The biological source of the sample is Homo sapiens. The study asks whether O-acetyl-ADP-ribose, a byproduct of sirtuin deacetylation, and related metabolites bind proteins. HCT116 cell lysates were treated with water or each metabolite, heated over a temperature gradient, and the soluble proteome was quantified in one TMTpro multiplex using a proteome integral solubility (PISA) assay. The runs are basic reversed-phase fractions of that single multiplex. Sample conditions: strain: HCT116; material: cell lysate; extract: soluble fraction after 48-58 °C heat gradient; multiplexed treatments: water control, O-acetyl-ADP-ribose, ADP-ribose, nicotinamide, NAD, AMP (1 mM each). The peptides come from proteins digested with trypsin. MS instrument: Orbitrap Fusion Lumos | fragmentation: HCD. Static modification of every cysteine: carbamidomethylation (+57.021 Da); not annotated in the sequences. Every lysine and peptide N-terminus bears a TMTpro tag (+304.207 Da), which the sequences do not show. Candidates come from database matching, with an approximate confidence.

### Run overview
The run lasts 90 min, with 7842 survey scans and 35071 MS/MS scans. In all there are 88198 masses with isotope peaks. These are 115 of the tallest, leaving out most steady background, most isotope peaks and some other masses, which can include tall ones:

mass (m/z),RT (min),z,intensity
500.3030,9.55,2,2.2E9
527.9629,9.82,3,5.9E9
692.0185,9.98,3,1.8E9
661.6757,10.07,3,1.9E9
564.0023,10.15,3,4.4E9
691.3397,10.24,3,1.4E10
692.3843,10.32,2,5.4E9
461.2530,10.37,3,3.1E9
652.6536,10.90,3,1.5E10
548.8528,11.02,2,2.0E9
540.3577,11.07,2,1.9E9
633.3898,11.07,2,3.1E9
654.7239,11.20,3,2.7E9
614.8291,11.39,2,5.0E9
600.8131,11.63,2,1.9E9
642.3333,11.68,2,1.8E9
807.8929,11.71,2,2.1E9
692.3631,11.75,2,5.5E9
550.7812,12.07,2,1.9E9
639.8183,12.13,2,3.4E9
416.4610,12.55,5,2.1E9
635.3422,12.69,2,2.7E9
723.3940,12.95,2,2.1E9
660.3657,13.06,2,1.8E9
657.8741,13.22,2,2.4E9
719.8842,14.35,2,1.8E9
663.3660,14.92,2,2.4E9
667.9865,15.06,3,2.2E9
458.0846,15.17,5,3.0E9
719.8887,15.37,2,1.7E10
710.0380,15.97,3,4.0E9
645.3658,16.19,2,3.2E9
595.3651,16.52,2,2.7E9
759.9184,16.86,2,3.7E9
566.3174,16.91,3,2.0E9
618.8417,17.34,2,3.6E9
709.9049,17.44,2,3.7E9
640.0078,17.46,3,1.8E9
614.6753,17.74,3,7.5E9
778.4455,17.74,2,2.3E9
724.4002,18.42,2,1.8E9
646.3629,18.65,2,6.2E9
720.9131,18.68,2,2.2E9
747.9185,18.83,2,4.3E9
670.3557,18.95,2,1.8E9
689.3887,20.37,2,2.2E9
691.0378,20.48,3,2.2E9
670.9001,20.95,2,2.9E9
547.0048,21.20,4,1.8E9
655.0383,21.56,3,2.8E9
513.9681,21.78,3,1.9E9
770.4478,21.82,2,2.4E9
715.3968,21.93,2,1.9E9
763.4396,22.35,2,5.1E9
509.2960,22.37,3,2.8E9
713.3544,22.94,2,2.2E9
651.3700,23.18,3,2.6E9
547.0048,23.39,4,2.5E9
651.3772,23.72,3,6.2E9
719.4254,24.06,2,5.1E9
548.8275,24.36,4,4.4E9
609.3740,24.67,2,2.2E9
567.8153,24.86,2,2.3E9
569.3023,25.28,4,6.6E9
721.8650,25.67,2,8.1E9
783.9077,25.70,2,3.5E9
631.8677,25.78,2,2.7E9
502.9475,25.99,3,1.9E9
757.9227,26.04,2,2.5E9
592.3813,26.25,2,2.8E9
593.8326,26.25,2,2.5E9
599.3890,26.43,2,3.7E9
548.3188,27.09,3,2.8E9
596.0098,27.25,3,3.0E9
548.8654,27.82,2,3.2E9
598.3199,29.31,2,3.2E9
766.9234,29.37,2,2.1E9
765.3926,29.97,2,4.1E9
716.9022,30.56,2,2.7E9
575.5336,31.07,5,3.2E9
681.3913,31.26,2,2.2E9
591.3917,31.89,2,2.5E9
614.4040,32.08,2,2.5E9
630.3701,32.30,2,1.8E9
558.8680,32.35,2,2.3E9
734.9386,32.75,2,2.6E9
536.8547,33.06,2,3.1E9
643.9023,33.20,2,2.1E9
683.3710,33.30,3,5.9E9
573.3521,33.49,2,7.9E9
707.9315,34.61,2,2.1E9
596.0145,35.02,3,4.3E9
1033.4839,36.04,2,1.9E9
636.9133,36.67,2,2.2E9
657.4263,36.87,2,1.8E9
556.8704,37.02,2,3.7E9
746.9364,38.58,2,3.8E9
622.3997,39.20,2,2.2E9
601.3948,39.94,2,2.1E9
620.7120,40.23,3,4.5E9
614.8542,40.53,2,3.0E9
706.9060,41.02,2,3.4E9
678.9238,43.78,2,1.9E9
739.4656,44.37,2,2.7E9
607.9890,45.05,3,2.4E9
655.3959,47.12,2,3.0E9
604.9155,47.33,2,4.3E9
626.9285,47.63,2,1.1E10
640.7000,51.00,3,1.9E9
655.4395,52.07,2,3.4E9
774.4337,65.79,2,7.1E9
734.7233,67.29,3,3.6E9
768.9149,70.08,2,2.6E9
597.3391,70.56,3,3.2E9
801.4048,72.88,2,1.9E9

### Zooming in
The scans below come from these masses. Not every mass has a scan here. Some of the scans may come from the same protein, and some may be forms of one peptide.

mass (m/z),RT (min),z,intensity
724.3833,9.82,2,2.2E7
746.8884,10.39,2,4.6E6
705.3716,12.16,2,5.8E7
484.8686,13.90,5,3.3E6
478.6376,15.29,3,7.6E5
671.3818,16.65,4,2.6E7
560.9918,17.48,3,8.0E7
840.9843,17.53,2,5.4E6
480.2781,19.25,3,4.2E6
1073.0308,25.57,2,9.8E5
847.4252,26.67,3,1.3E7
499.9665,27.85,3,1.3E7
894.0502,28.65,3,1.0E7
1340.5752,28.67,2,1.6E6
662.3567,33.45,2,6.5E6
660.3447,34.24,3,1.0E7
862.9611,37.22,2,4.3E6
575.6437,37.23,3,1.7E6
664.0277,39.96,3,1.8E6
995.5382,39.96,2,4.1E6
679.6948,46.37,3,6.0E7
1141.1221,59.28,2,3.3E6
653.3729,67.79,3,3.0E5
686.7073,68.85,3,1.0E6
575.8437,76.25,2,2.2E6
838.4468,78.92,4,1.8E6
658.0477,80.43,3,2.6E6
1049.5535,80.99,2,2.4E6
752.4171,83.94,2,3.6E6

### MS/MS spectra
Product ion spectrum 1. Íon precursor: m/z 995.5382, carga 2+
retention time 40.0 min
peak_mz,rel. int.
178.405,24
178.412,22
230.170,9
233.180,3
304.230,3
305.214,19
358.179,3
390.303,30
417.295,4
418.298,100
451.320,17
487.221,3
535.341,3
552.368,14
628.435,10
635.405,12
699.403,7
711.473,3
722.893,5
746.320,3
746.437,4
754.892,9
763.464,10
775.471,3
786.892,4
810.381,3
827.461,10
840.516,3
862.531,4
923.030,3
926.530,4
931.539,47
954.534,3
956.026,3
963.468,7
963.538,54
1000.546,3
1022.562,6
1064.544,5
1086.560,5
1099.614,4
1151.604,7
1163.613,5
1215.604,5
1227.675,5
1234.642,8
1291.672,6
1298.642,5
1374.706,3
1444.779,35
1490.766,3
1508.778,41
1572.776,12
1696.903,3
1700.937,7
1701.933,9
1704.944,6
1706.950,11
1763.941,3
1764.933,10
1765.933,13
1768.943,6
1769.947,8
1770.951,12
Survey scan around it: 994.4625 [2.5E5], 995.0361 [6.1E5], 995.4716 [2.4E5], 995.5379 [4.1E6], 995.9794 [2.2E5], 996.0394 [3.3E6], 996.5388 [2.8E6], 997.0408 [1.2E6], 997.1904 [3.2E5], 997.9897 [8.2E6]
Hits:
  LPLM[Oxidation]ECVQM[Oxidation]TK [almost certain, 99%]
Assigned peaks: 451.32 is y1 +K, 552.37 is y2 +T, 699.40 is y3 +M[Oxidation], 827.46 is y4 +Q, 926.53 is y5 +V, 1086.56 is y6 +C, 1215.60 is y7 +E, 1572.78 is y10 +PLM[Oxidation], 786.89 is y10^2, 418.30 is b1 +L, 628.44 is b3 +PL, 775.47 is b4 +M[Oxidation], 1064.54 is b6 +EC, 1163.61 is b7 +V, 1291.67 is b8 +Q, 535.34 is y2-17, 635.41 is y3-64, 763.46 is y4-64, 862.53 is y5-64, 1022.56 is y6-64, 1151.60 is y7-64, 1298.64 is y8-64, 1508.78 is y10-64, 754.89 is y10-64^2, 711.47 is b4-64, 840.52 is b5-64, 1000.55 is b6-64, 1099.61 is b7-64, 1227.68 is b8-64, 1374.71 is b9-64, 390.30 is a1, 963.54 is precursor-64^2, 358.18 is internal PLM[Oxidation], 487.22 is internal PLM[Oxidation]E, 746.32 is internal PLM[Oxidation]ECV, 305.21 is tag ion

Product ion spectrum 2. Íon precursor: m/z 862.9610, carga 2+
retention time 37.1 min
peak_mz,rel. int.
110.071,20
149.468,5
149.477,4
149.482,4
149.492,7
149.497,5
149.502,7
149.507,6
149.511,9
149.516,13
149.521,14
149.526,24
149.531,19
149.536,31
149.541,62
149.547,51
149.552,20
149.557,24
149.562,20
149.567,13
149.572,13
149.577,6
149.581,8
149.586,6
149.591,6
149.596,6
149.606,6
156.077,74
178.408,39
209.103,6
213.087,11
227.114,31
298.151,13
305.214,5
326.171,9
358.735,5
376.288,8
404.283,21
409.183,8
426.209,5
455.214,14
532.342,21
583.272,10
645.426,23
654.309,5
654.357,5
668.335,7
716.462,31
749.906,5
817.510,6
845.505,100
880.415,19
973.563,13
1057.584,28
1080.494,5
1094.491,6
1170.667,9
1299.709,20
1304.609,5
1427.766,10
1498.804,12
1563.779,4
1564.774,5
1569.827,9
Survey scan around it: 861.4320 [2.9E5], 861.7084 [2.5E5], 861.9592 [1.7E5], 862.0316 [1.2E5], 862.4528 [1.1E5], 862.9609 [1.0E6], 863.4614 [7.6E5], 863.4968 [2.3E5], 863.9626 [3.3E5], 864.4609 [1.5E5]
Hits:
  VQLAEPDLEQAAH [almost certain, 99%]
Assigned peaks: 156.08 is y1 +H, 227.11 is y2 +A, 298.15 is y3 +A, 426.21 is y4 +Q, 668.34 is y6 +LE, 880.42 is y8 +PD, 1080.49 is y10 +AE, 404.28 is b1 +V, 532.34 is b2 +Q, 645.43 is b3 +L, 716.46 is b4 +A, 845.51 is b5 +E, 1057.58 is b7 +PD, 1170.67 is b8 +L, 1299.71 is b9 +E, 1427.77 is b10 +Q, 1498.80 is b11 +A, 209.10 is y2-18, 409.18 is y4-17, 1304.61 is y12-17, 376.29 is a1, 817.51 is a5, 213.09 is internal PD, 326.17 is internal PDL, 455.21 is internal EPDL, 583.27 is internal PDLEQ, 654.31 is internal PDLEQA, 110.07 is H immonium, 305.21 is tag ion

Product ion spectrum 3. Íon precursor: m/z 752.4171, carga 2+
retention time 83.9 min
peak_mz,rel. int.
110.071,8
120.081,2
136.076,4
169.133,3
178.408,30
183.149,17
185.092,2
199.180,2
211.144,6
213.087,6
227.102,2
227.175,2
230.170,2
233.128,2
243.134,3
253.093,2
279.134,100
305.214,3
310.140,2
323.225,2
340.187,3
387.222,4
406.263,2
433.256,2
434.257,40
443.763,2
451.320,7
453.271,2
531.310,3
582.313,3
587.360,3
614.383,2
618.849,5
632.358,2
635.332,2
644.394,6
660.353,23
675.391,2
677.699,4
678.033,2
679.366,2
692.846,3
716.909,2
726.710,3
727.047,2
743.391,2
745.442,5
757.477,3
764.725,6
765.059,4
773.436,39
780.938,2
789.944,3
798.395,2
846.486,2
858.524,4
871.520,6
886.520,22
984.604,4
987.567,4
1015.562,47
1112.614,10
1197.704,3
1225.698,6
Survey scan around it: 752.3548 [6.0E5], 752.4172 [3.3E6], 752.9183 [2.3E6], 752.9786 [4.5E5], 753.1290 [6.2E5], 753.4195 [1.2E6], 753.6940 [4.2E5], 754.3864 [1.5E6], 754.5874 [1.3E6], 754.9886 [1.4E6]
Hits:
  EPELLEPIPY [almost certain, 99%]
Assigned peaks: 279.13 is y2 +PY, 434.26 is b1 +E, 531.31 is b2 +P, 660.35 is b3 +E, 773.44 is b4 +L, 886.52 is b5 +L, 1015.56 is b6 +E, 1112.61 is b7 +P, 1225.70 is b8 +I, 406.26 is a1, 632.36 is a3, 745.44 is a4, 858.52 is a5, 987.57 is a6, 1197.70 is a8, 183.15 is internal PI-28, 199.18 is internal LL-28, 211.14 is internal PI, 227.10 is internal PE, 227.18 is internal LL, 243.13 is internal EL, 340.19 is internal PEL, 453.27 is internal PELL, 582.31 is internal PELLE, 679.37 is internal PELLEP, 136.08 is Y immonium, 305.21 is tag ion

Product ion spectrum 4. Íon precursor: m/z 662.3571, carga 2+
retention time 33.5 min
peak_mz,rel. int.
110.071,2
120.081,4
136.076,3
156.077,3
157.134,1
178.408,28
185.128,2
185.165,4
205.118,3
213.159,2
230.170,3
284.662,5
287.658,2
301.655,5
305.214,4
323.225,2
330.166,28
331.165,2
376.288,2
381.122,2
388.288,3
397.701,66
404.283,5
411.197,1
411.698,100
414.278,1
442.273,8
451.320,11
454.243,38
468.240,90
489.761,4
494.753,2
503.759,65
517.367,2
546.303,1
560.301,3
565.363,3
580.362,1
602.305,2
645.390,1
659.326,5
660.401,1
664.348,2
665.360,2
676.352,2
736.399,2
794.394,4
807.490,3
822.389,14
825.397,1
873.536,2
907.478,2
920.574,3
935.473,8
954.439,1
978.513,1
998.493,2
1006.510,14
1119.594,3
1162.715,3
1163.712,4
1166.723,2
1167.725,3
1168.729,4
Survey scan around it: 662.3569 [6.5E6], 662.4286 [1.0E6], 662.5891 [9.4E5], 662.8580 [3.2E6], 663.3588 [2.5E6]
Hits:
  HCGYLALVS [almost certain, 99%]
Assigned peaks: 205.12 is y2 +VS, 442.27 is b1 +H, 602.31 is b2 +C, 659.33 is b3 +G, 822.39 is b4 +Y, 411.70 is b4^2, 935.47 is b5 +L, 468.24 is b5^2, 1006.51 is b6 +A, 503.76 is b6^2, 1119.59 is b7 +L, 560.30 is b7^2, 494.75 is b6-18^2, 414.28 is a1, 794.39 is a4, 907.48 is a5, 978.51 is a6, 157.13 is internal LA-28, 185.13 is internal LA, 185.17 is internal LV-28, 213.16 is internal LV, 381.12 is internal CGY, 110.07 is H immonium, 136.08 is Y immonium, 305.21 is tag ion

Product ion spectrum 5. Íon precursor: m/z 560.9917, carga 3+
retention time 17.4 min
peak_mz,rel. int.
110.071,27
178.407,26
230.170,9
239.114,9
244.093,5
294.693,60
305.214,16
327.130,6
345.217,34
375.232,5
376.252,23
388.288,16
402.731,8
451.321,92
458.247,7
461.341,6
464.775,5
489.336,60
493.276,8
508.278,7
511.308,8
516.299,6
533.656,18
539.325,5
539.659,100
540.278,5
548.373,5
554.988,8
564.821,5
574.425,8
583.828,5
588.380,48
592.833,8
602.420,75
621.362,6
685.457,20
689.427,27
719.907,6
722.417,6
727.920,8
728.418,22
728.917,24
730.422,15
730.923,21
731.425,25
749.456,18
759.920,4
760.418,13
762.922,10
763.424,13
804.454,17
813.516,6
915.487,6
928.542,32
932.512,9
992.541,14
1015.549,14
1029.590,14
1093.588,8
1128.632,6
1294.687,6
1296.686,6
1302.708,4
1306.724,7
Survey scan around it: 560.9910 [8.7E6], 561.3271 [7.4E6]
Hits:
  ALLM[Oxidation]QDTHK [almost certain, 99%]
Assigned peaks: 451.32 is y1 +K, 588.38 is y2 +H, 294.69 is y2^2, 689.43 is y3 +T, 345.22 is y3^2, 804.45 is y4 +D, 402.73 is y4^2, 932.51 is y5 +Q, 540.28 is y6^2 +M[Oxidation], 376.25 is b1 +A, 489.34 is b2 +L, 602.42 is b3 +L, 749.46 is b4 +M[Oxidation], 992.54 is b6 +QD, 1093.59 is b7 +T, 915.49 is y5-17, 458.25 is y5-17^2, 1015.55 is y6-64, 508.28 is y6-64^2, 1128.63 is y7-64, 685.46 is b4-64, 813.52 is b5-64, 928.54 is b6-64, 1029.59 is b7-64, 461.34 is a2, 574.43 is a3, 539.66 is precursor-64^3, 554.99 is precursor-18^3, 239.11 is internal TH, 244.09 is internal QD, 110.07 is H immonium, 305.21 is tag ion

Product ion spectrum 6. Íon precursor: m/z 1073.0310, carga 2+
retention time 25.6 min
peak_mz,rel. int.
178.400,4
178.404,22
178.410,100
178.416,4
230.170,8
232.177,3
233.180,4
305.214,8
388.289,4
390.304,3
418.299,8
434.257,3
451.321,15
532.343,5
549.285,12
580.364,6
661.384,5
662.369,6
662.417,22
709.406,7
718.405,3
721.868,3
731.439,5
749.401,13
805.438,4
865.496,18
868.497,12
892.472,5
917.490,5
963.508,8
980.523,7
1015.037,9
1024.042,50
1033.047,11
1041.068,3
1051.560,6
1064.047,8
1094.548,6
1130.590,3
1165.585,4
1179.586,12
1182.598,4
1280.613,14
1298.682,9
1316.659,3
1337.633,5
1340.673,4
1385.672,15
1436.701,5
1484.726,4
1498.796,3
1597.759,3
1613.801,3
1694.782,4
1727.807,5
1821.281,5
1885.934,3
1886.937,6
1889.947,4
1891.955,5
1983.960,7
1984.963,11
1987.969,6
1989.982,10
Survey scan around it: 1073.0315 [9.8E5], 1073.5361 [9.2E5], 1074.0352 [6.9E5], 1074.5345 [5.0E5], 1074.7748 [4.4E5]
Hits:
  EDLSPAFDHS[Phospho]PNK [almost certain, 99%]
Assigned peaks: 451.32 is y1 +K, 662.42 is y3 +PN, 434.26 is b1 +E, 549.29 is b2 +D, 662.37 is b3 +L, 749.40 is b4 +S, 917.49 is b6 +PA, 1179.59 is b8 +FD, 731.44 is y4-98, 868.50 is y5-98, 1130.59 is y7-98, 1298.68 is y9-98, 1498.80 is y11-98, 1694.78 is y12-17, 1385.67 is b10-98, 1024.04 is precursor-98^2, 305.21 is tag ion

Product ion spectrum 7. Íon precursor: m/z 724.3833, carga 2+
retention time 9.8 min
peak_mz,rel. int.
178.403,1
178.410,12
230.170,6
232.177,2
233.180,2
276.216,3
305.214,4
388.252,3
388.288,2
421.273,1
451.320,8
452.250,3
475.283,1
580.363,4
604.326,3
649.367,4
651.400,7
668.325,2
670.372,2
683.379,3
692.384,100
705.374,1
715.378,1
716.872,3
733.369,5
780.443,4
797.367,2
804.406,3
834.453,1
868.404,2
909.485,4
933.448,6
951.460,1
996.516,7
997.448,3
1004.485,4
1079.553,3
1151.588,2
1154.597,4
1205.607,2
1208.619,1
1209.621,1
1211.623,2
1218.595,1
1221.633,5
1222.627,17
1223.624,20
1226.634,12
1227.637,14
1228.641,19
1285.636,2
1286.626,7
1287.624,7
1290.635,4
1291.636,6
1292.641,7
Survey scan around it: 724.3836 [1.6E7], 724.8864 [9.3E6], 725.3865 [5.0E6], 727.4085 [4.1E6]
Hits:
  M[Oxidation]SEEAEK [highly likely, 90%]
Assigned peaks: 451.32 is y1 +K, 580.36 is y2 +E, 651.40 is y3 +A, 780.44 is y4 +E, 909.49 is y5 +E, 996.52 is y6 +S, 452.25 is b1 +M[Oxidation], 668.33 is b3 +SE, 797.37 is b4 +E, 868.40 is b5 +A, 997.45 is b6 +E, 475.28 is b2-64, 604.33 is b3-64, 733.37 is b4-64, 804.41 is b5-64, 933.45 is b6-64, 692.38 is precursor-64^2, 715.38 is precursor-18^2, 305.21 is tag ion

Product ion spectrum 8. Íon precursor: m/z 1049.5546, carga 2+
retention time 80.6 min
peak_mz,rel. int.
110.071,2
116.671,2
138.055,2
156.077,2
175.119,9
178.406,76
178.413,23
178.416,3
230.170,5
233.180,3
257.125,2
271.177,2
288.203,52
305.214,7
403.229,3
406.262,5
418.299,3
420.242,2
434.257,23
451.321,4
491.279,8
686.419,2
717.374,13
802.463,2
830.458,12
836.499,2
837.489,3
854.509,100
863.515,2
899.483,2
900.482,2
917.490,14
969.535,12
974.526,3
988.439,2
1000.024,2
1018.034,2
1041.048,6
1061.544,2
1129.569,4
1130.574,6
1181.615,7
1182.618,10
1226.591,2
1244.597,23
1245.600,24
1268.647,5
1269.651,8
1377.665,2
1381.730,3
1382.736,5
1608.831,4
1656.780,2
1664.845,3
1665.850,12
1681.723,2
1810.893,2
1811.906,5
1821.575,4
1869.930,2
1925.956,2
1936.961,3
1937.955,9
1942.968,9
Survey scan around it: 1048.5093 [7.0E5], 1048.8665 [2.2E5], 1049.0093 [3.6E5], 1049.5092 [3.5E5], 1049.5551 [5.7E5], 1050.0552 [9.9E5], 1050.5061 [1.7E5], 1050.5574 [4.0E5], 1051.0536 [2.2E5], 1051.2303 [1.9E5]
Hits:
  EGPELSPDDPAGLLDLR [almost certain, 99%]
Assigned peaks: 175.12 is y1 +R, 288.20 is y2 +L, 403.23 is y3 +D, 686.42 is y6 +GLL, 854.51 is y8 +PA, 969.54 is y9 +D, 1181.62 is y11 +PD, 1268.65 is y12 +S, 1381.73 is y13 +L, 1664.85 is y16 +GPE, 434.26 is b1 +E, 491.28 is b2 +G, 717.37 is b4 +PE, 830.46 is b5 +L, 917.49 is b6 +S, 1129.57 is b8 +PD, 1244.60 is b9 +D, 1810.89 is b15, 271.18 is y2-17, 836.50 is y8-18, 837.49 is y8-17, 899.48 is b6-18, 1226.59 is b9-18, 406.26 is a1, 802.46 is a5, 1041.05 is precursor-17^2, 305.21 is tag ion, 900.48 is b6-18 M+1, 1130.57 is b8 M+1, 1182.62 is y11 M+1, 1245.60 is b9 M+1, 1811.91 is b15 M+1

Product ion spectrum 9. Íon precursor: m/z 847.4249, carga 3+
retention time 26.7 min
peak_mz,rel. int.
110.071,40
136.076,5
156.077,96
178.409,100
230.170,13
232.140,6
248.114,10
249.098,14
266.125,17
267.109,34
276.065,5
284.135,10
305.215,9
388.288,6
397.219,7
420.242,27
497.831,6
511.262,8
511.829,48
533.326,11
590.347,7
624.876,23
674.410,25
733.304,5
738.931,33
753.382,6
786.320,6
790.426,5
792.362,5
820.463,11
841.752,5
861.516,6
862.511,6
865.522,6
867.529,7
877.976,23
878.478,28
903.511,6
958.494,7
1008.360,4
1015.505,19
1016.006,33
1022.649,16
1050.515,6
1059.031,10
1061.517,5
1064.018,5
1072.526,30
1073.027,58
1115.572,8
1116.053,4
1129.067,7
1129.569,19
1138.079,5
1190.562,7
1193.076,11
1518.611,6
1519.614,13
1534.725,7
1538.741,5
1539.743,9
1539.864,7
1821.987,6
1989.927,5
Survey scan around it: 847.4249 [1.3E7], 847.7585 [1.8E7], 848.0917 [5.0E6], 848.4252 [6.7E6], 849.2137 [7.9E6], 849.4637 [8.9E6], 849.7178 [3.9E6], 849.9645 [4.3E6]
Hits:
  DIGKPEVEYDCDNLQH [almost certain, 99%]
Assigned peaks: 156.08 is y1 +H, 284.14 is y2 +Q, 397.22 is y3 +L, 511.26 is y4 +N, 786.32 is y6 +CD, 1518.61 is y12, 420.24 is b1 +D, 533.33 is b2 +I, 590.35 is b3 +G, 1022.65 is b4 +K, 511.83 is b4^2, 624.88 is b6^2 +PE, 674.41 is b7^2 +V, 738.93 is b8^2 +E, 820.46 is b9^2 +Y, 877.98 is b10^2 +D, 1015.51 is b12^2 +CD, 1072.53 is b13^2 +N, 1129.07 is b14^2 +L, 266.13 is y2-18, 267.11 is y2-17, 1989.93 is y14-18, 1064.02 is b13-17^2, 841.75 is precursor-17^3, 276.07 is internal DC, 733.30 is internal PEVEYD, 110.07 is H immonium, 136.08 is Y immonium, 305.22 is tag ion, 878.48 is b10^2 M+1, 1016.01 is b12^2 M+1, 1073.03 is b13^2 M+1, 1129.57 is b14^2 M+1

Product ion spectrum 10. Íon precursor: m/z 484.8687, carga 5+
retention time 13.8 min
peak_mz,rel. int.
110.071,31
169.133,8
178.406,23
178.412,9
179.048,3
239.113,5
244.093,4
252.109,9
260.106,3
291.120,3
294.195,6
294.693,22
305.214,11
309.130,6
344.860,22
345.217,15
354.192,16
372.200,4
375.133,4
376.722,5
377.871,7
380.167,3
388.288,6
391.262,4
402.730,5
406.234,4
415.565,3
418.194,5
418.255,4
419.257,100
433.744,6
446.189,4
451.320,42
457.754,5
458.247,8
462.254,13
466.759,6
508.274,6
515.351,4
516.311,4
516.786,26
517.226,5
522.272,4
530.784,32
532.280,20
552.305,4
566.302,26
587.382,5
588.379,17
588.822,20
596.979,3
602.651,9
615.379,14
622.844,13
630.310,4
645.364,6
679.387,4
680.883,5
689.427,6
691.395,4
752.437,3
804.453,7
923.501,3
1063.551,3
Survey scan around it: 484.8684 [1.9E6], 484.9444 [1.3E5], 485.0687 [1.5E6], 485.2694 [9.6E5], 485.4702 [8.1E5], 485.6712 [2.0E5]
Compared with scan 5, this peptide measures about 739.35 Da heavier. Recurring here: that scan's y1, y2, y2^2, y3, y3^2, y4 and y4^2.
Hits:
  NPVHNGHALLMQDTHK [almost certain, 99%]
Assigned peaks: 451.32 is y1 +K, 588.38 is y2 +H, 294.69 is y2^2, 689.43 is y3 +T, 345.22 is y3^2, 804.45 is y4 +D, 402.73 is y4^2, 466.76 is y5^2 +Q, 1063.55 is y6 +M, 532.28 is y6^2, 588.82 is y7^2 +L, 645.36 is y8^2 +L, 680.88 is y9^2 +A, 602.65 is y13^3, 419.26 is b1 +N, 516.31 is b2 +P, 615.38 is b3 +V, 752.44 is b4 +H, 376.72 is b4^2, 433.74 is b5^2 +N, 923.50 is b6 +G, 462.25 is b6^2, 530.78 is b7^2 +H, 354.19 is b7^3, 566.30 is b8^2 +A, 377.87 is b8^3, 622.84 is b9^2 +L, 415.57 is b9^3, 679.39 is b10^2 +L, 457.75 is y5-18^2, 458.25 is y5-17^2, 522.27 is b7-17^2, 391.26 is a1, 587.38 is a3, 239.11 is internal TH, 244.09 is internal QD, 252.11 is internal HN, 260.11 is internal MQ, 309.13 is internal HNG, 375.13 is internal MQD, 380.17 is internal NGHA, 446.19 is internal HNGH, 110.07 is H immonium, 305.21 is tag ion

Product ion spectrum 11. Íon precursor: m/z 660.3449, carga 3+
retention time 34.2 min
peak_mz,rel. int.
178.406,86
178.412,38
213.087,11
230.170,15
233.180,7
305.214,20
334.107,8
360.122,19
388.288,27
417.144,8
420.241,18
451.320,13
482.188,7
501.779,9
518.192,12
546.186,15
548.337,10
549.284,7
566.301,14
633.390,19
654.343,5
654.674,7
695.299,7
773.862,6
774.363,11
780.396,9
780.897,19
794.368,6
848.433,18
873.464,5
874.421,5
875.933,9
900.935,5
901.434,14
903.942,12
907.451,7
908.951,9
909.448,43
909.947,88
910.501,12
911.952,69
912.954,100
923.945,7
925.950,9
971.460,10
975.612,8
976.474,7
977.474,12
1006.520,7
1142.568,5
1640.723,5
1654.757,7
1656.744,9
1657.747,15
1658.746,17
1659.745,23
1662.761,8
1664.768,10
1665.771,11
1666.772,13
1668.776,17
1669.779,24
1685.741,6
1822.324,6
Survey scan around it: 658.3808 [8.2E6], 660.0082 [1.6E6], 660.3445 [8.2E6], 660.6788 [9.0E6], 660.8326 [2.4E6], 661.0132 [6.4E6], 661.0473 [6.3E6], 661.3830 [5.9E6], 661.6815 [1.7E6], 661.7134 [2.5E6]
Hits: no reliable match

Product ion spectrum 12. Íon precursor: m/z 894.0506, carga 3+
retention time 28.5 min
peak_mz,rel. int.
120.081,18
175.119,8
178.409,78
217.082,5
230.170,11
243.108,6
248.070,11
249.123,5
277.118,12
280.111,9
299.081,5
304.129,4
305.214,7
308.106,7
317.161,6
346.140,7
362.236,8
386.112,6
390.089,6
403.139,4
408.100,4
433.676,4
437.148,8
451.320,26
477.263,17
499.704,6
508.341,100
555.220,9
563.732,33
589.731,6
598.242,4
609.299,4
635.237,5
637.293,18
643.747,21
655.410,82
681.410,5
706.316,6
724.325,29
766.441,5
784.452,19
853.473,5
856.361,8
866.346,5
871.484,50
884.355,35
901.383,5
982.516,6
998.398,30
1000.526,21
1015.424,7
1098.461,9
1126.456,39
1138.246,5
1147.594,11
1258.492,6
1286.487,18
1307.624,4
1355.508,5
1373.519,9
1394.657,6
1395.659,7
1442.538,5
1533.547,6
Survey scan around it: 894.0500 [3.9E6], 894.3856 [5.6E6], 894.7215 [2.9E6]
Hits:
  GDCSCNQCSCFESEFGK [almost certain, 99%]
Assigned peaks: 451.32 is y1 +K, 508.34 is y2 +G, 655.41 is y3 +F, 784.45 is y4 +E, 871.48 is y5 +S, 1000.53 is y6 +E, 1147.59 is y7 +F, 1307.62 is y8 +C, 1394.66 is y9 +S, 362.24 is b1 +G, 477.26 is b2 +D, 637.29 is b3 +C, 724.33 is b4 +S, 884.36 is b5 +C, 998.40 is b6 +N, 1126.46 is b7 +Q, 1286.49 is b8 +C, 1373.52 is b9 +S, 1533.55 is b10 +C, 766.44 is y4-18, 853.47 is y5-18, 982.52 is y6-18, 706.32 is b4-18, 866.35 is b5-18, 1355.51 is b9-18, 609.30 is a3, 856.36 is a5, 1098.46 is a7, 1258.49 is a8, 217.08 is internal ES, 243.11 is internal NQ, 248.07 is internal CS, 249.12 is internal FE-28, 277.12 is internal FE, 280.11 is internal CF-28, 308.11 is internal CF, 390.09 is internal CSC-18, 403.14 is internal CNQ, 408.10 is internal CSC, 437.15 is internal CFE, 120.08 is F immonium, 305.21 is tag ion, 1395.66 is y9 M+1

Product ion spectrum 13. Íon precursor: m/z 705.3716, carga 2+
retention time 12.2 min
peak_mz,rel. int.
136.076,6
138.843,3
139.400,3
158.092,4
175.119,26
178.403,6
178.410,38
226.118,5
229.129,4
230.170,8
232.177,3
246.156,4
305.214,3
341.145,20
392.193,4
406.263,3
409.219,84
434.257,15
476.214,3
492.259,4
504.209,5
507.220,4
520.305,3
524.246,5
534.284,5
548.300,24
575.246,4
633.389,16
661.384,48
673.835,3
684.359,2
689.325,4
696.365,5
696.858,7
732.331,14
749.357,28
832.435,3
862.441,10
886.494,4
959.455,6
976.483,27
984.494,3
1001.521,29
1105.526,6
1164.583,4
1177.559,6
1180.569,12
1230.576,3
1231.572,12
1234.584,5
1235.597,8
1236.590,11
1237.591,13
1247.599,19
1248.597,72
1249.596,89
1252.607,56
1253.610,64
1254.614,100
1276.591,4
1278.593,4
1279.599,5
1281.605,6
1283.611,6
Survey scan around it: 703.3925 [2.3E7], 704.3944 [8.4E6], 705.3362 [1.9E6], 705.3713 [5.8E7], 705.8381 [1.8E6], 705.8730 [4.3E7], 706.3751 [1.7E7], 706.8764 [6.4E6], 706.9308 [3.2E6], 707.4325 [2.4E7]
Hits:
  ENLPQDYAR [almost certain, 99%]
Assigned peaks: 175.12 is y1 +R, 246.16 is y2 +A, 409.22 is y3 +Y, 524.25 is y4 +D, 749.36 is y6 +PQ, 862.44 is y7 +L, 976.48 is y8 +N, 434.26 is b1 +E, 548.30 is b2 +N, 661.38 is b3 +L, 886.49 is b5 +PQ, 1001.52 is b6 +D, 1164.58 is b7 +Y, 158.09 is y1-17, 229.13 is y2-17, 392.19 is y3-17, 507.22 is y4-17, 732.33 is y6-17, 959.46 is y8-17, 984.49 is b6-17, 406.26 is a1, 520.31 is a2, 633.39 is a3, 696.37 is precursor-18^2, 696.86 is precursor-17^2, 341.15 is internal PQD, 504.21 is internal PQDY, 575.25 is internal PQDYA, 136.08 is Y immonium, 305.21 is tag ion

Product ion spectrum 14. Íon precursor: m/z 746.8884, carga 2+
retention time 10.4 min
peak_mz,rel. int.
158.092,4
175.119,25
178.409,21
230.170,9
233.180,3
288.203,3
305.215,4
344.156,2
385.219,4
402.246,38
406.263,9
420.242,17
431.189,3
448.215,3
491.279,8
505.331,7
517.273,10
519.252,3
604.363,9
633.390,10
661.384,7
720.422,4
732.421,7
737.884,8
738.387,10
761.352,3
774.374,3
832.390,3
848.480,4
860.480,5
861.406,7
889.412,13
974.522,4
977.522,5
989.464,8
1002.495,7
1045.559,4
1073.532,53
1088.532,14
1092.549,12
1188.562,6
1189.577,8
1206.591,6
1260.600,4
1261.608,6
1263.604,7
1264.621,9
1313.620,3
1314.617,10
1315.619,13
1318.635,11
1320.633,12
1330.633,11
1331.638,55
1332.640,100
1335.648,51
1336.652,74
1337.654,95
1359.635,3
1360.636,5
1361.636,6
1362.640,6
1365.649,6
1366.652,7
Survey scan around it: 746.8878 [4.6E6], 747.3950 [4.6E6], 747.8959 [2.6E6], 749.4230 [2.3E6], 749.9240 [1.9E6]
Hits:
  DALGAQNASGER [almost certain, 99%]
Assigned peaks: 175.12 is y1 +R, 448.22 is y4 +SGE, 519.25 is y5 +A, 761.35 is y7 +QN, 832.39 is y8 +A, 889.41 is y9 +G, 1002.50 is y10 +L, 1073.53 is y11 +A, 420.24 is b1 +D, 491.28 is b2 +A, 604.36 is b3 +L, 661.38 is b4 +G, 732.42 is b5 +A, 860.48 is b6 +Q, 974.52 is b7 +N, 1045.56 is b8 +A, 158.09 is y1-17, 344.16 is y3-17, 431.19 is y4-17, 633.39 is a4, 737.88 is precursor-18^2, 305.22 is tag ion, 738.39 is precursor-18^2 M+1

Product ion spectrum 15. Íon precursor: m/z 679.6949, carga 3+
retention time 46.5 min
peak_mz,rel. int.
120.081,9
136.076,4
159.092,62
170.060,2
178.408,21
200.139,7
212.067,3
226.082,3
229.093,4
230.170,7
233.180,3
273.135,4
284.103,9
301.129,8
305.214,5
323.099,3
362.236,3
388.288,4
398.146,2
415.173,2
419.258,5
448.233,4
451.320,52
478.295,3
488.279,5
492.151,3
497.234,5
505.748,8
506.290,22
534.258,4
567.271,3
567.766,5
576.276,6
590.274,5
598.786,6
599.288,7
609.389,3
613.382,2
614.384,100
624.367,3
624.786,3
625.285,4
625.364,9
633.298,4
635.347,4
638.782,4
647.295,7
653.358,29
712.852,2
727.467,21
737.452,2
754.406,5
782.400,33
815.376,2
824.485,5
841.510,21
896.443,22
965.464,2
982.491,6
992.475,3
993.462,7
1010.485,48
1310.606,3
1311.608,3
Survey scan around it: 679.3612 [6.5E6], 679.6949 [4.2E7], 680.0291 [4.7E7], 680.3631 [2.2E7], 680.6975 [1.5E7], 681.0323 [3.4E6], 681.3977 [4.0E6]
Hits:
  GGSFENNWNIYK [almost certain, 99%]
Assigned peaks: 451.32 is y1 +K, 614.38 is y2 +Y, 727.47 is y3 +I, 841.51 is y4 +N, 362.24 is b1 +G, 419.26 is b2 +G, 506.29 is b3 +S, 653.36 is b4 +F, 782.40 is b5 +E, 896.44 is b6 +N, 1010.49 is b7 +N, 1310.61 is b9 +WN, 824.49 is y4-17, 488.28 is b3-18, 635.35 is b4-18, 992.48 is b7-18, 993.46 is b7-17, 478.30 is a3, 625.36 is a4, 754.41 is a5, 982.49 is a7, 229.09 is internal NN, 273.14 is internal NW-28, 301.13 is internal NW, 415.17 is internal NNW, 120.08 is F immonium, 136.08 is Y immonium, 159.09 is W immonium, 305.21 is tag ion, 1311.61 is b9 M+1

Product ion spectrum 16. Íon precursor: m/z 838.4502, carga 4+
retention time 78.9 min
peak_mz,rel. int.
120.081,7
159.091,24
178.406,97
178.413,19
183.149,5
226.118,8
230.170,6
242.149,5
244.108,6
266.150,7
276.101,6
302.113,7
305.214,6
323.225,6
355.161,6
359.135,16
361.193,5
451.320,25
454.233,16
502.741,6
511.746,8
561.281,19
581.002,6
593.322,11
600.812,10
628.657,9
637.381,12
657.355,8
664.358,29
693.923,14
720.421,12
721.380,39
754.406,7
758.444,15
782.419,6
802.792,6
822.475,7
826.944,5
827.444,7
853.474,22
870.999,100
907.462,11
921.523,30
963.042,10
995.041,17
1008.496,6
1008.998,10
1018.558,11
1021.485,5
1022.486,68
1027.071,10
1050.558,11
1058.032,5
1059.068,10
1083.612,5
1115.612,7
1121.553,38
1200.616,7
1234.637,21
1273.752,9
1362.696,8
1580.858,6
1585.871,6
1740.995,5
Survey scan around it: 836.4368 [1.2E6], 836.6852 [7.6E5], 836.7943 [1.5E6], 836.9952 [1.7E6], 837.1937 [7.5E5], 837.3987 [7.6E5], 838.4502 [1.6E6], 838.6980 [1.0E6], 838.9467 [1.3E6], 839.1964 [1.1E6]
Hits:
  GSGSAGWDVIQM[Oxidation]TPQEIAVNLRPGDK [almost certain, 99%]
Assigned peaks: 451.32 is y1 +K, 720.42 is y4 +PGD, 1273.75 is y9, 637.38 is y9^2, 693.92 is y10^2 +I, 758.44 is y11^2 +E, 822.48 is y12^2 +Q, 1741.00 is y13 +P, 871.00 is y13^2, 581.00 is y13^3, 921.52 is y14^2 +T, 995.04 is y15^2 +M[Oxidation], 1059.07 is y16^2 +Q, 1115.61 is y17^2 +I, 593.32 is b4, 664.36 is b5 +A, 721.38 is b6 +G, 907.46 is b7 +W, 1022.49 is b8 +D, 1121.55 is b9 +V, 1234.64 is b10 +I, 1362.70 is b11 +Q, 963.04 is y15-64^2, 1027.07 is y16-64^2, 1050.56 is y16-17^2, 1083.61 is y17-64^2, 226.12 is internal PQ, 242.15 is internal IQ, 244.11 is internal GW, 276.10 is internal QM[Oxidation], 302.11 is internal WD, 355.16 is internal PQE, 359.14 is internal GWD, 159.09 is W immonium, 305.21 is tag ion

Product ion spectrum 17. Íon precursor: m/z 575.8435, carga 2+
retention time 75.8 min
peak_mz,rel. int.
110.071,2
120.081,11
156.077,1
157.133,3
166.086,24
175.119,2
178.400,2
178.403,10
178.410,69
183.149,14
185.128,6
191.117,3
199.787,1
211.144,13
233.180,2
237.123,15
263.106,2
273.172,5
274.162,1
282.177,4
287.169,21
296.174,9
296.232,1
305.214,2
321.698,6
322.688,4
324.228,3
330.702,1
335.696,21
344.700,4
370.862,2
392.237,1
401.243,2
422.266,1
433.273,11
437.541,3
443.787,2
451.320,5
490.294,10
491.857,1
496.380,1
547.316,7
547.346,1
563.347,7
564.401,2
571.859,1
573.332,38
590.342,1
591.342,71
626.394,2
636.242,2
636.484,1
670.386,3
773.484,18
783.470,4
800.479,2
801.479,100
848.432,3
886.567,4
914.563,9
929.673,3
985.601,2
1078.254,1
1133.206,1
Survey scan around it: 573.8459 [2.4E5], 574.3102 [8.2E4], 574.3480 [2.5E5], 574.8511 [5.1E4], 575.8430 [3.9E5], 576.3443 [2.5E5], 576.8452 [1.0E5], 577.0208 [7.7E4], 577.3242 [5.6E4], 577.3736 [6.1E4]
Hits:
  QGTPLIAF [almost certain, 99%]
Assigned peaks: 166.09 is y1 +F, 237.12 is y2 +A, 433.27 is b1 +Q, 490.29 is b2 +G, 591.34 is b3 +T, 801.48 is b5 +PL, 914.56 is b6 +I, 985.60 is b7 +A, 573.33 is b3-18, 670.39 is b4-18, 783.47 is b5-18, 563.35 is a3, 773.48 is a5, 886.57 is a6, 157.13 is internal IA-28, 183.15 is internal PL-28, 185.13 is internal IA, 211.14 is internal PL, 324.23 is internal PLI, 120.08 is F immonium, 305.21 is tag ion

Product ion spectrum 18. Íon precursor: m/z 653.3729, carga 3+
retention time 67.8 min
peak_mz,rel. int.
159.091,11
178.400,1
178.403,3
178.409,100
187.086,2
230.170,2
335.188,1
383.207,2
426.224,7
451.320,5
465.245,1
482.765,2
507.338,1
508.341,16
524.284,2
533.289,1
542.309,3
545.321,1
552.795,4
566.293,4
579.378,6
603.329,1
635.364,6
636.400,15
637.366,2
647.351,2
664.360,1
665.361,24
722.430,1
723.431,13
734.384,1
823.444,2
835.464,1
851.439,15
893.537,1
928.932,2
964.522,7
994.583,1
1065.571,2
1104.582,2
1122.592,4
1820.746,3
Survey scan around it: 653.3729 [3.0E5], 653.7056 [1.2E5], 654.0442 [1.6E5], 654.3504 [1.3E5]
Hits:
  CTVWLTGLSGAGK [almost certain, 99%]
Assigned peaks: 451.32 is y1 +K, 508.34 is y2 +G, 579.38 is y3 +A, 636.40 is y4 +G, 723.43 is y5 +S, 893.54 is y7 +GL, 994.58 is y8 +T, 465.25 is b1 +C, 566.29 is b2 +T, 665.36 is b3 +V, 851.44 is b4 +W, 964.52 is b5 +L, 1065.57 is b6 +T, 1122.59 is b7 +G, 647.35 is b3-18, 1104.58 is b7-18, 637.37 is a3, 823.44 is a4, 159.09 is W immonium

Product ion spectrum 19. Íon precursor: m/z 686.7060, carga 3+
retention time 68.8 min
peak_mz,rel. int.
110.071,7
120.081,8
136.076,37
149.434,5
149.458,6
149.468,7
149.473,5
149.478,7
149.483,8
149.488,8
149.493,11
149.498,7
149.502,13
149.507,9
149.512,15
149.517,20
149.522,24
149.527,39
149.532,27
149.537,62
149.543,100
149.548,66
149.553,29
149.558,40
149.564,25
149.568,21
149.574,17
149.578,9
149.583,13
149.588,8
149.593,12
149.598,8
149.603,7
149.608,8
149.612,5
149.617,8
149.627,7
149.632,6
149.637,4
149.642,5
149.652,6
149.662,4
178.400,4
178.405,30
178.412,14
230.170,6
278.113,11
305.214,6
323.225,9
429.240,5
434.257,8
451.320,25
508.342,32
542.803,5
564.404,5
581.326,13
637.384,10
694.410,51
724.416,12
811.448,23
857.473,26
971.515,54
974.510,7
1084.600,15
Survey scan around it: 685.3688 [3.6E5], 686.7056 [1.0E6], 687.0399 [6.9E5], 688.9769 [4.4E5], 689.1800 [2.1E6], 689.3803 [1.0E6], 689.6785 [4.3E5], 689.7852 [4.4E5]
Hits:
  EFLYNLYSSEGK [almost certain, 99%]
Assigned peaks: 451.32 is y1 +K, 508.34 is y2 +G, 637.38 is y3 +E, 724.42 is y4 +S, 811.45 is y5 +S, 974.51 is y6 +Y, 434.26 is b1 +E, 581.33 is b2 +F, 694.41 is b3 +L, 857.47 is b4 +Y, 971.52 is b5 +N, 1084.60 is b6 +L, 120.08 is F immonium, 136.08 is Y immonium, 305.21 is tag ion

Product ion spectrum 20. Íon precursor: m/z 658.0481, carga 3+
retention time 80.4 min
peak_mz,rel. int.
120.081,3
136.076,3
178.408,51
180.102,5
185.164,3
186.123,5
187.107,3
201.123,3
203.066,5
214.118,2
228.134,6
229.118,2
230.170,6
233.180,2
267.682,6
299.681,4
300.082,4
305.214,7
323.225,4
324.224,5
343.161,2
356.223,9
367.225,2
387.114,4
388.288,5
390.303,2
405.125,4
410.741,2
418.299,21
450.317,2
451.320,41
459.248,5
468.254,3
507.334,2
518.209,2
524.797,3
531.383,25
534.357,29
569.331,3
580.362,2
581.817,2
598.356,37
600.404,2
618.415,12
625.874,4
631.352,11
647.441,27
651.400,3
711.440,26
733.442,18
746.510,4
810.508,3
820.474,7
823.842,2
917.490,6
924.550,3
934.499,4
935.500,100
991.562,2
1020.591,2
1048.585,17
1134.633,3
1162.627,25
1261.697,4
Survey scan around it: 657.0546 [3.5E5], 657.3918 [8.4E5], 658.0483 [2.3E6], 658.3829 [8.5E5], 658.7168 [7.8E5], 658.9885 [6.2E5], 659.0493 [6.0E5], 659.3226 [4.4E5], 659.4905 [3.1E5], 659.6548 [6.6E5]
Hits:
  LLSDSDLNVLM[Oxidation]K [almost certain, 99%]
Assigned peaks: 451.32 is y1 +K, 598.36 is y2 +M[Oxidation], 299.68 is y2^2, 711.44 is y3 +L, 356.22 is y3^2, 810.51 is y4 +V, 924.55 is y5 +N, 418.30 is b1 +L, 531.38 is b2 +L, 618.42 is b3 +S, 733.44 is b4 +D, 820.47 is b5 +S, 935.50 is b6 +D, 1048.59 is b7 +L, 1162.63 is b8 +N, 1261.70 is b9 +V, 534.36 is y2-64, 267.68 is y2-64^2, 647.44 is y3-64, 324.22 is y3-64^2, 746.51 is y4-64, 600.40 is b3-18, 917.49 is b6-18, 390.30 is a1, 1020.59 is a7, 1134.63 is a8, 186.12 is internal NV-28, 201.12 is internal LS, 203.07 is internal SD, 214.12 is internal NV, 228.13 is internal LN, 229.12 is internal DL, 343.16 is internal DLN, 405.13 is internal SDSD, 305.21 is tag ion

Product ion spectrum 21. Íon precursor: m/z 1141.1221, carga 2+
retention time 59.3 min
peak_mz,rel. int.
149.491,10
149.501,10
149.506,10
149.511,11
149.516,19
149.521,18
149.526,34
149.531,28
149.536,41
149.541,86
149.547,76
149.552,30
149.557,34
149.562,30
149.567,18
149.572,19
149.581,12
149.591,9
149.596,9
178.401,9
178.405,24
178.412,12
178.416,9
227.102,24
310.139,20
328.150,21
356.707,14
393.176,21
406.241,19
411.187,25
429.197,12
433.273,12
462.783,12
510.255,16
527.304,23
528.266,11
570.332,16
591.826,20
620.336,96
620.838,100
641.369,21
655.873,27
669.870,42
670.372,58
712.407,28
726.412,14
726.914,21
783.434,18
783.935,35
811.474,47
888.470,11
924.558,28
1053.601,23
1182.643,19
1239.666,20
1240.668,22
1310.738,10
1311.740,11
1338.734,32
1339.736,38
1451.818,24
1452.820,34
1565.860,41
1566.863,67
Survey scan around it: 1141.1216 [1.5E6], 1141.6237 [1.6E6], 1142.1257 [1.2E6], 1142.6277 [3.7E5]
Hits:
  QHAAVLEEGVLNPETTVVA [almost certain, 99%]
Assigned peaks: 433.27 is b1 +Q, 570.33 is b2 +H, 641.37 is b3 +A, 712.41 is b4 +A, 811.47 is b5 +V, 924.56 is b6 +L, 1053.60 is b7 +E, 1182.64 is b8 +E, 1239.67 is b9 +G, 620.34 is b9^2, 1338.73 is b10 +V, 669.87 is b10^2, 1451.82 is b11 +L, 726.41 is b11^2, 1565.86 is b12 +N, 783.43 is b12^2, 1310.74 is a10, 310.14 is internal PET-18, 328.15 is internal PET, 429.20 is internal LEEG, 528.27 is internal PETTV, 620.84 is b9^2 M+1, 670.37 is b10^2 M+1, 726.91 is b11^2 M+1, 1240.67 is b9 M+1, 1311.74 is a10 M+1, 1339.74 is b10 M+1, 1452.82 is b11 M+1, 1566.86 is b12 M+1

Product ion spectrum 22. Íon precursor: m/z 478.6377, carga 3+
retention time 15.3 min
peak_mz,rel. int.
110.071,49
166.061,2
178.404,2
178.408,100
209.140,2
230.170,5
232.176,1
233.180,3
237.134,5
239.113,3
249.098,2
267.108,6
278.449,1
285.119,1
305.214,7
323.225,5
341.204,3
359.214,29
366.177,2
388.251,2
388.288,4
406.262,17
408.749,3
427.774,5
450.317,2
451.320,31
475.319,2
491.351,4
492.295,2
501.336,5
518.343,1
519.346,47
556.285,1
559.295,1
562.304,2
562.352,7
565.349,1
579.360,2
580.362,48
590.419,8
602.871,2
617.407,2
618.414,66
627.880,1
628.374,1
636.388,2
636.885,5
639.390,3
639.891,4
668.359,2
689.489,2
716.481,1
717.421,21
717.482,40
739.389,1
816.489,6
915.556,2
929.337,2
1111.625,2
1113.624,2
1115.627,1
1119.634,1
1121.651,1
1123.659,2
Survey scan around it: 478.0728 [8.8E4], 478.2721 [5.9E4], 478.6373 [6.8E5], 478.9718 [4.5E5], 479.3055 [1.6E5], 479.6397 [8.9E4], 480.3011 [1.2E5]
Hits:
  TLVVHEK [almost certain, 99%]
Assigned peaks: 451.32 is y1 +K, 580.36 is y2 +E, 717.42 is y3 +H, 359.21 is y3^2, 816.49 is y4 +V, 408.75 is y4^2, 915.56 is y5 +V, 406.26 is b1 +T, 519.35 is b2 +L, 618.41 is b3 +V, 717.48 is b4 +V, 427.77 is b5^2 +H, 492.30 is b6^2 +E, 562.35 is y2-18, 501.34 is b2-18, 491.35 is a2, 590.42 is a3, 689.49 is a4, 209.14 is internal VH-28, 237.13 is internal VH, 239.11 is internal HE-28, 249.10 is internal HE-18, 267.11 is internal HE, 366.18 is internal VHE, 110.07 is H immonium, 305.21 is tag ion

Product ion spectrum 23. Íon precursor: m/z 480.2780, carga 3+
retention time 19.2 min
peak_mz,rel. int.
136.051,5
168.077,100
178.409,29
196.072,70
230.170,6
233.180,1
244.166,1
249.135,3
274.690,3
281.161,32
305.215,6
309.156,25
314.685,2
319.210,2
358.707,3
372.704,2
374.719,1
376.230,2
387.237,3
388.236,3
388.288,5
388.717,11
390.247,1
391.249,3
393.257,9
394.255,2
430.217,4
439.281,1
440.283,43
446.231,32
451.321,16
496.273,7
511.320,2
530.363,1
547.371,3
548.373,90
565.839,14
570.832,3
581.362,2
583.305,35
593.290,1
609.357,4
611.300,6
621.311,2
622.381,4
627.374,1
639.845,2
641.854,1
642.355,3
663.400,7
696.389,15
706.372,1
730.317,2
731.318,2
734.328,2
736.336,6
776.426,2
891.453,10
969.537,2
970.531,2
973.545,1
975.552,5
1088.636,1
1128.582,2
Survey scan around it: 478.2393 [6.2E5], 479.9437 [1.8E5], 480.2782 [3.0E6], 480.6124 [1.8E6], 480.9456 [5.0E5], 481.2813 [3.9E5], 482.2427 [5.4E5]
Hits:
  TSPWDPK [more likely than not, 70%]
Assigned peaks: 451.32 is y1 +K, 548.37 is y2 +P, 274.69 is y2^2, 663.40 is y3 +D, 776.43 is b4, 891.45 is b5 +D, 530.36 is y2-18, 305.22 is tag ion

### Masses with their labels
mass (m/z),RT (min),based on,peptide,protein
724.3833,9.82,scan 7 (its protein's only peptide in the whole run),M[Oxidation]SEEAEK,FAM177A1 (rests on one peptide)
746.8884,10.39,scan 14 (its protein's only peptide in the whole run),DALGAQNASGER,NARS2 (rests on one peptide)
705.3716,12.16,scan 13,ENLPQDYAR,TSR1
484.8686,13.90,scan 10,NPVHNGHALLMQDTHK,PAPSS1
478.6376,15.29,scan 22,TLVVHEK,SOD1
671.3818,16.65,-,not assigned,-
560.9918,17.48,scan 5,ALLM[Oxidation]QDTHK,PAPSS1
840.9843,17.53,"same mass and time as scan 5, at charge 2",ALLM[Oxidation]QDTHK,PAPSS1
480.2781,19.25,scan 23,TSPWDPK (uncertain),"TSR1, if the peptide is right"
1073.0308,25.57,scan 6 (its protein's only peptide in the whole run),EDLSPAFDHS[Phospho]PNK,PTPN2 (rests on one peptide)
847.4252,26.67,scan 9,DIGKPEVEYDCDNLQH,TRIM33
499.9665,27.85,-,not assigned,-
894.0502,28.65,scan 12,GDCSCNQCSCFESEFGK,ITGB5
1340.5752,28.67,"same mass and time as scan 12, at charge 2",GDCSCNQCSCFESEFGK,ITGB5
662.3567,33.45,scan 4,HCGYLALVS,PFKL (or a close relative)
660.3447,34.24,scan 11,not assigned,-
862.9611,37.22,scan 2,VQLAEPDLEQAAH,TACO1
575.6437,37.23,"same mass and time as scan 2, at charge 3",VQLAEPDLEQAAH,TACO1
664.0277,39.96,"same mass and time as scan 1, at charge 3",LPLM[Oxidation]ECVQM[Oxidation]TK,PFKL
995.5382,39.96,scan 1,LPLM[Oxidation]ECVQM[Oxidation]TK,PFKL
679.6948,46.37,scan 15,GGSFENNWNIYK,PFKL
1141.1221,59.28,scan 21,QHAAVLEEGVLNPETTVVA,PAPSS1
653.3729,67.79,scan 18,CTVWLTGLSGAGK,PAPSS1 (or a close relative)
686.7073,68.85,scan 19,EFLYNLYSSEGK,PFKL
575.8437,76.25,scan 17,QGTPLIAF,TSR1
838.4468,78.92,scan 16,GSGSAGWDVIQM[Oxidation]TPQEIAVNLRPGDK,ITGB5
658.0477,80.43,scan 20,LLSDSDLNVLM[Oxidation]K,ARMC8
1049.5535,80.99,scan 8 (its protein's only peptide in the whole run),EGPELSPDDPAGLLDLR,TNFSF9 (rests on one peptide)
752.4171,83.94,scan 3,EPELLEPIPY,RPL21

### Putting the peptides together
- Scans 1, 4, 15 and 19: 4 peptides of ATP-dependent 6-phosphofructokinase, liver type (PFKL, P17858). These scans cover residues 211-219, 346-356, 375-386 and 637-648 of its 780 residues. 1 of the peptides could also come from a close relative.
- Scans 5, 10, 18 and 21: 4 peptides of Bifunctional 3'-phosphoadenosine 5'-phosphosulfate synthase 1 (PAPSS1, O43252). These scans cover residues 53-65, 422-437 and 471-489 of its 624 residues. 1 of the peptides could also come from a close relative.
- Scans 12 and 16: 2 peptides of Integrin beta-5 (ITGB5, P18084). These scans cover residues 98-123 and 526-542 of its 799 residues.
- Scans 13 and 17: 2 peptides of Pre-rRNA-processing protein TSR1 homolog (TSR1, Q2NL82). These scans cover residues 518-526 and 575-582 of its 804 residues. Scan 23 may belong here too.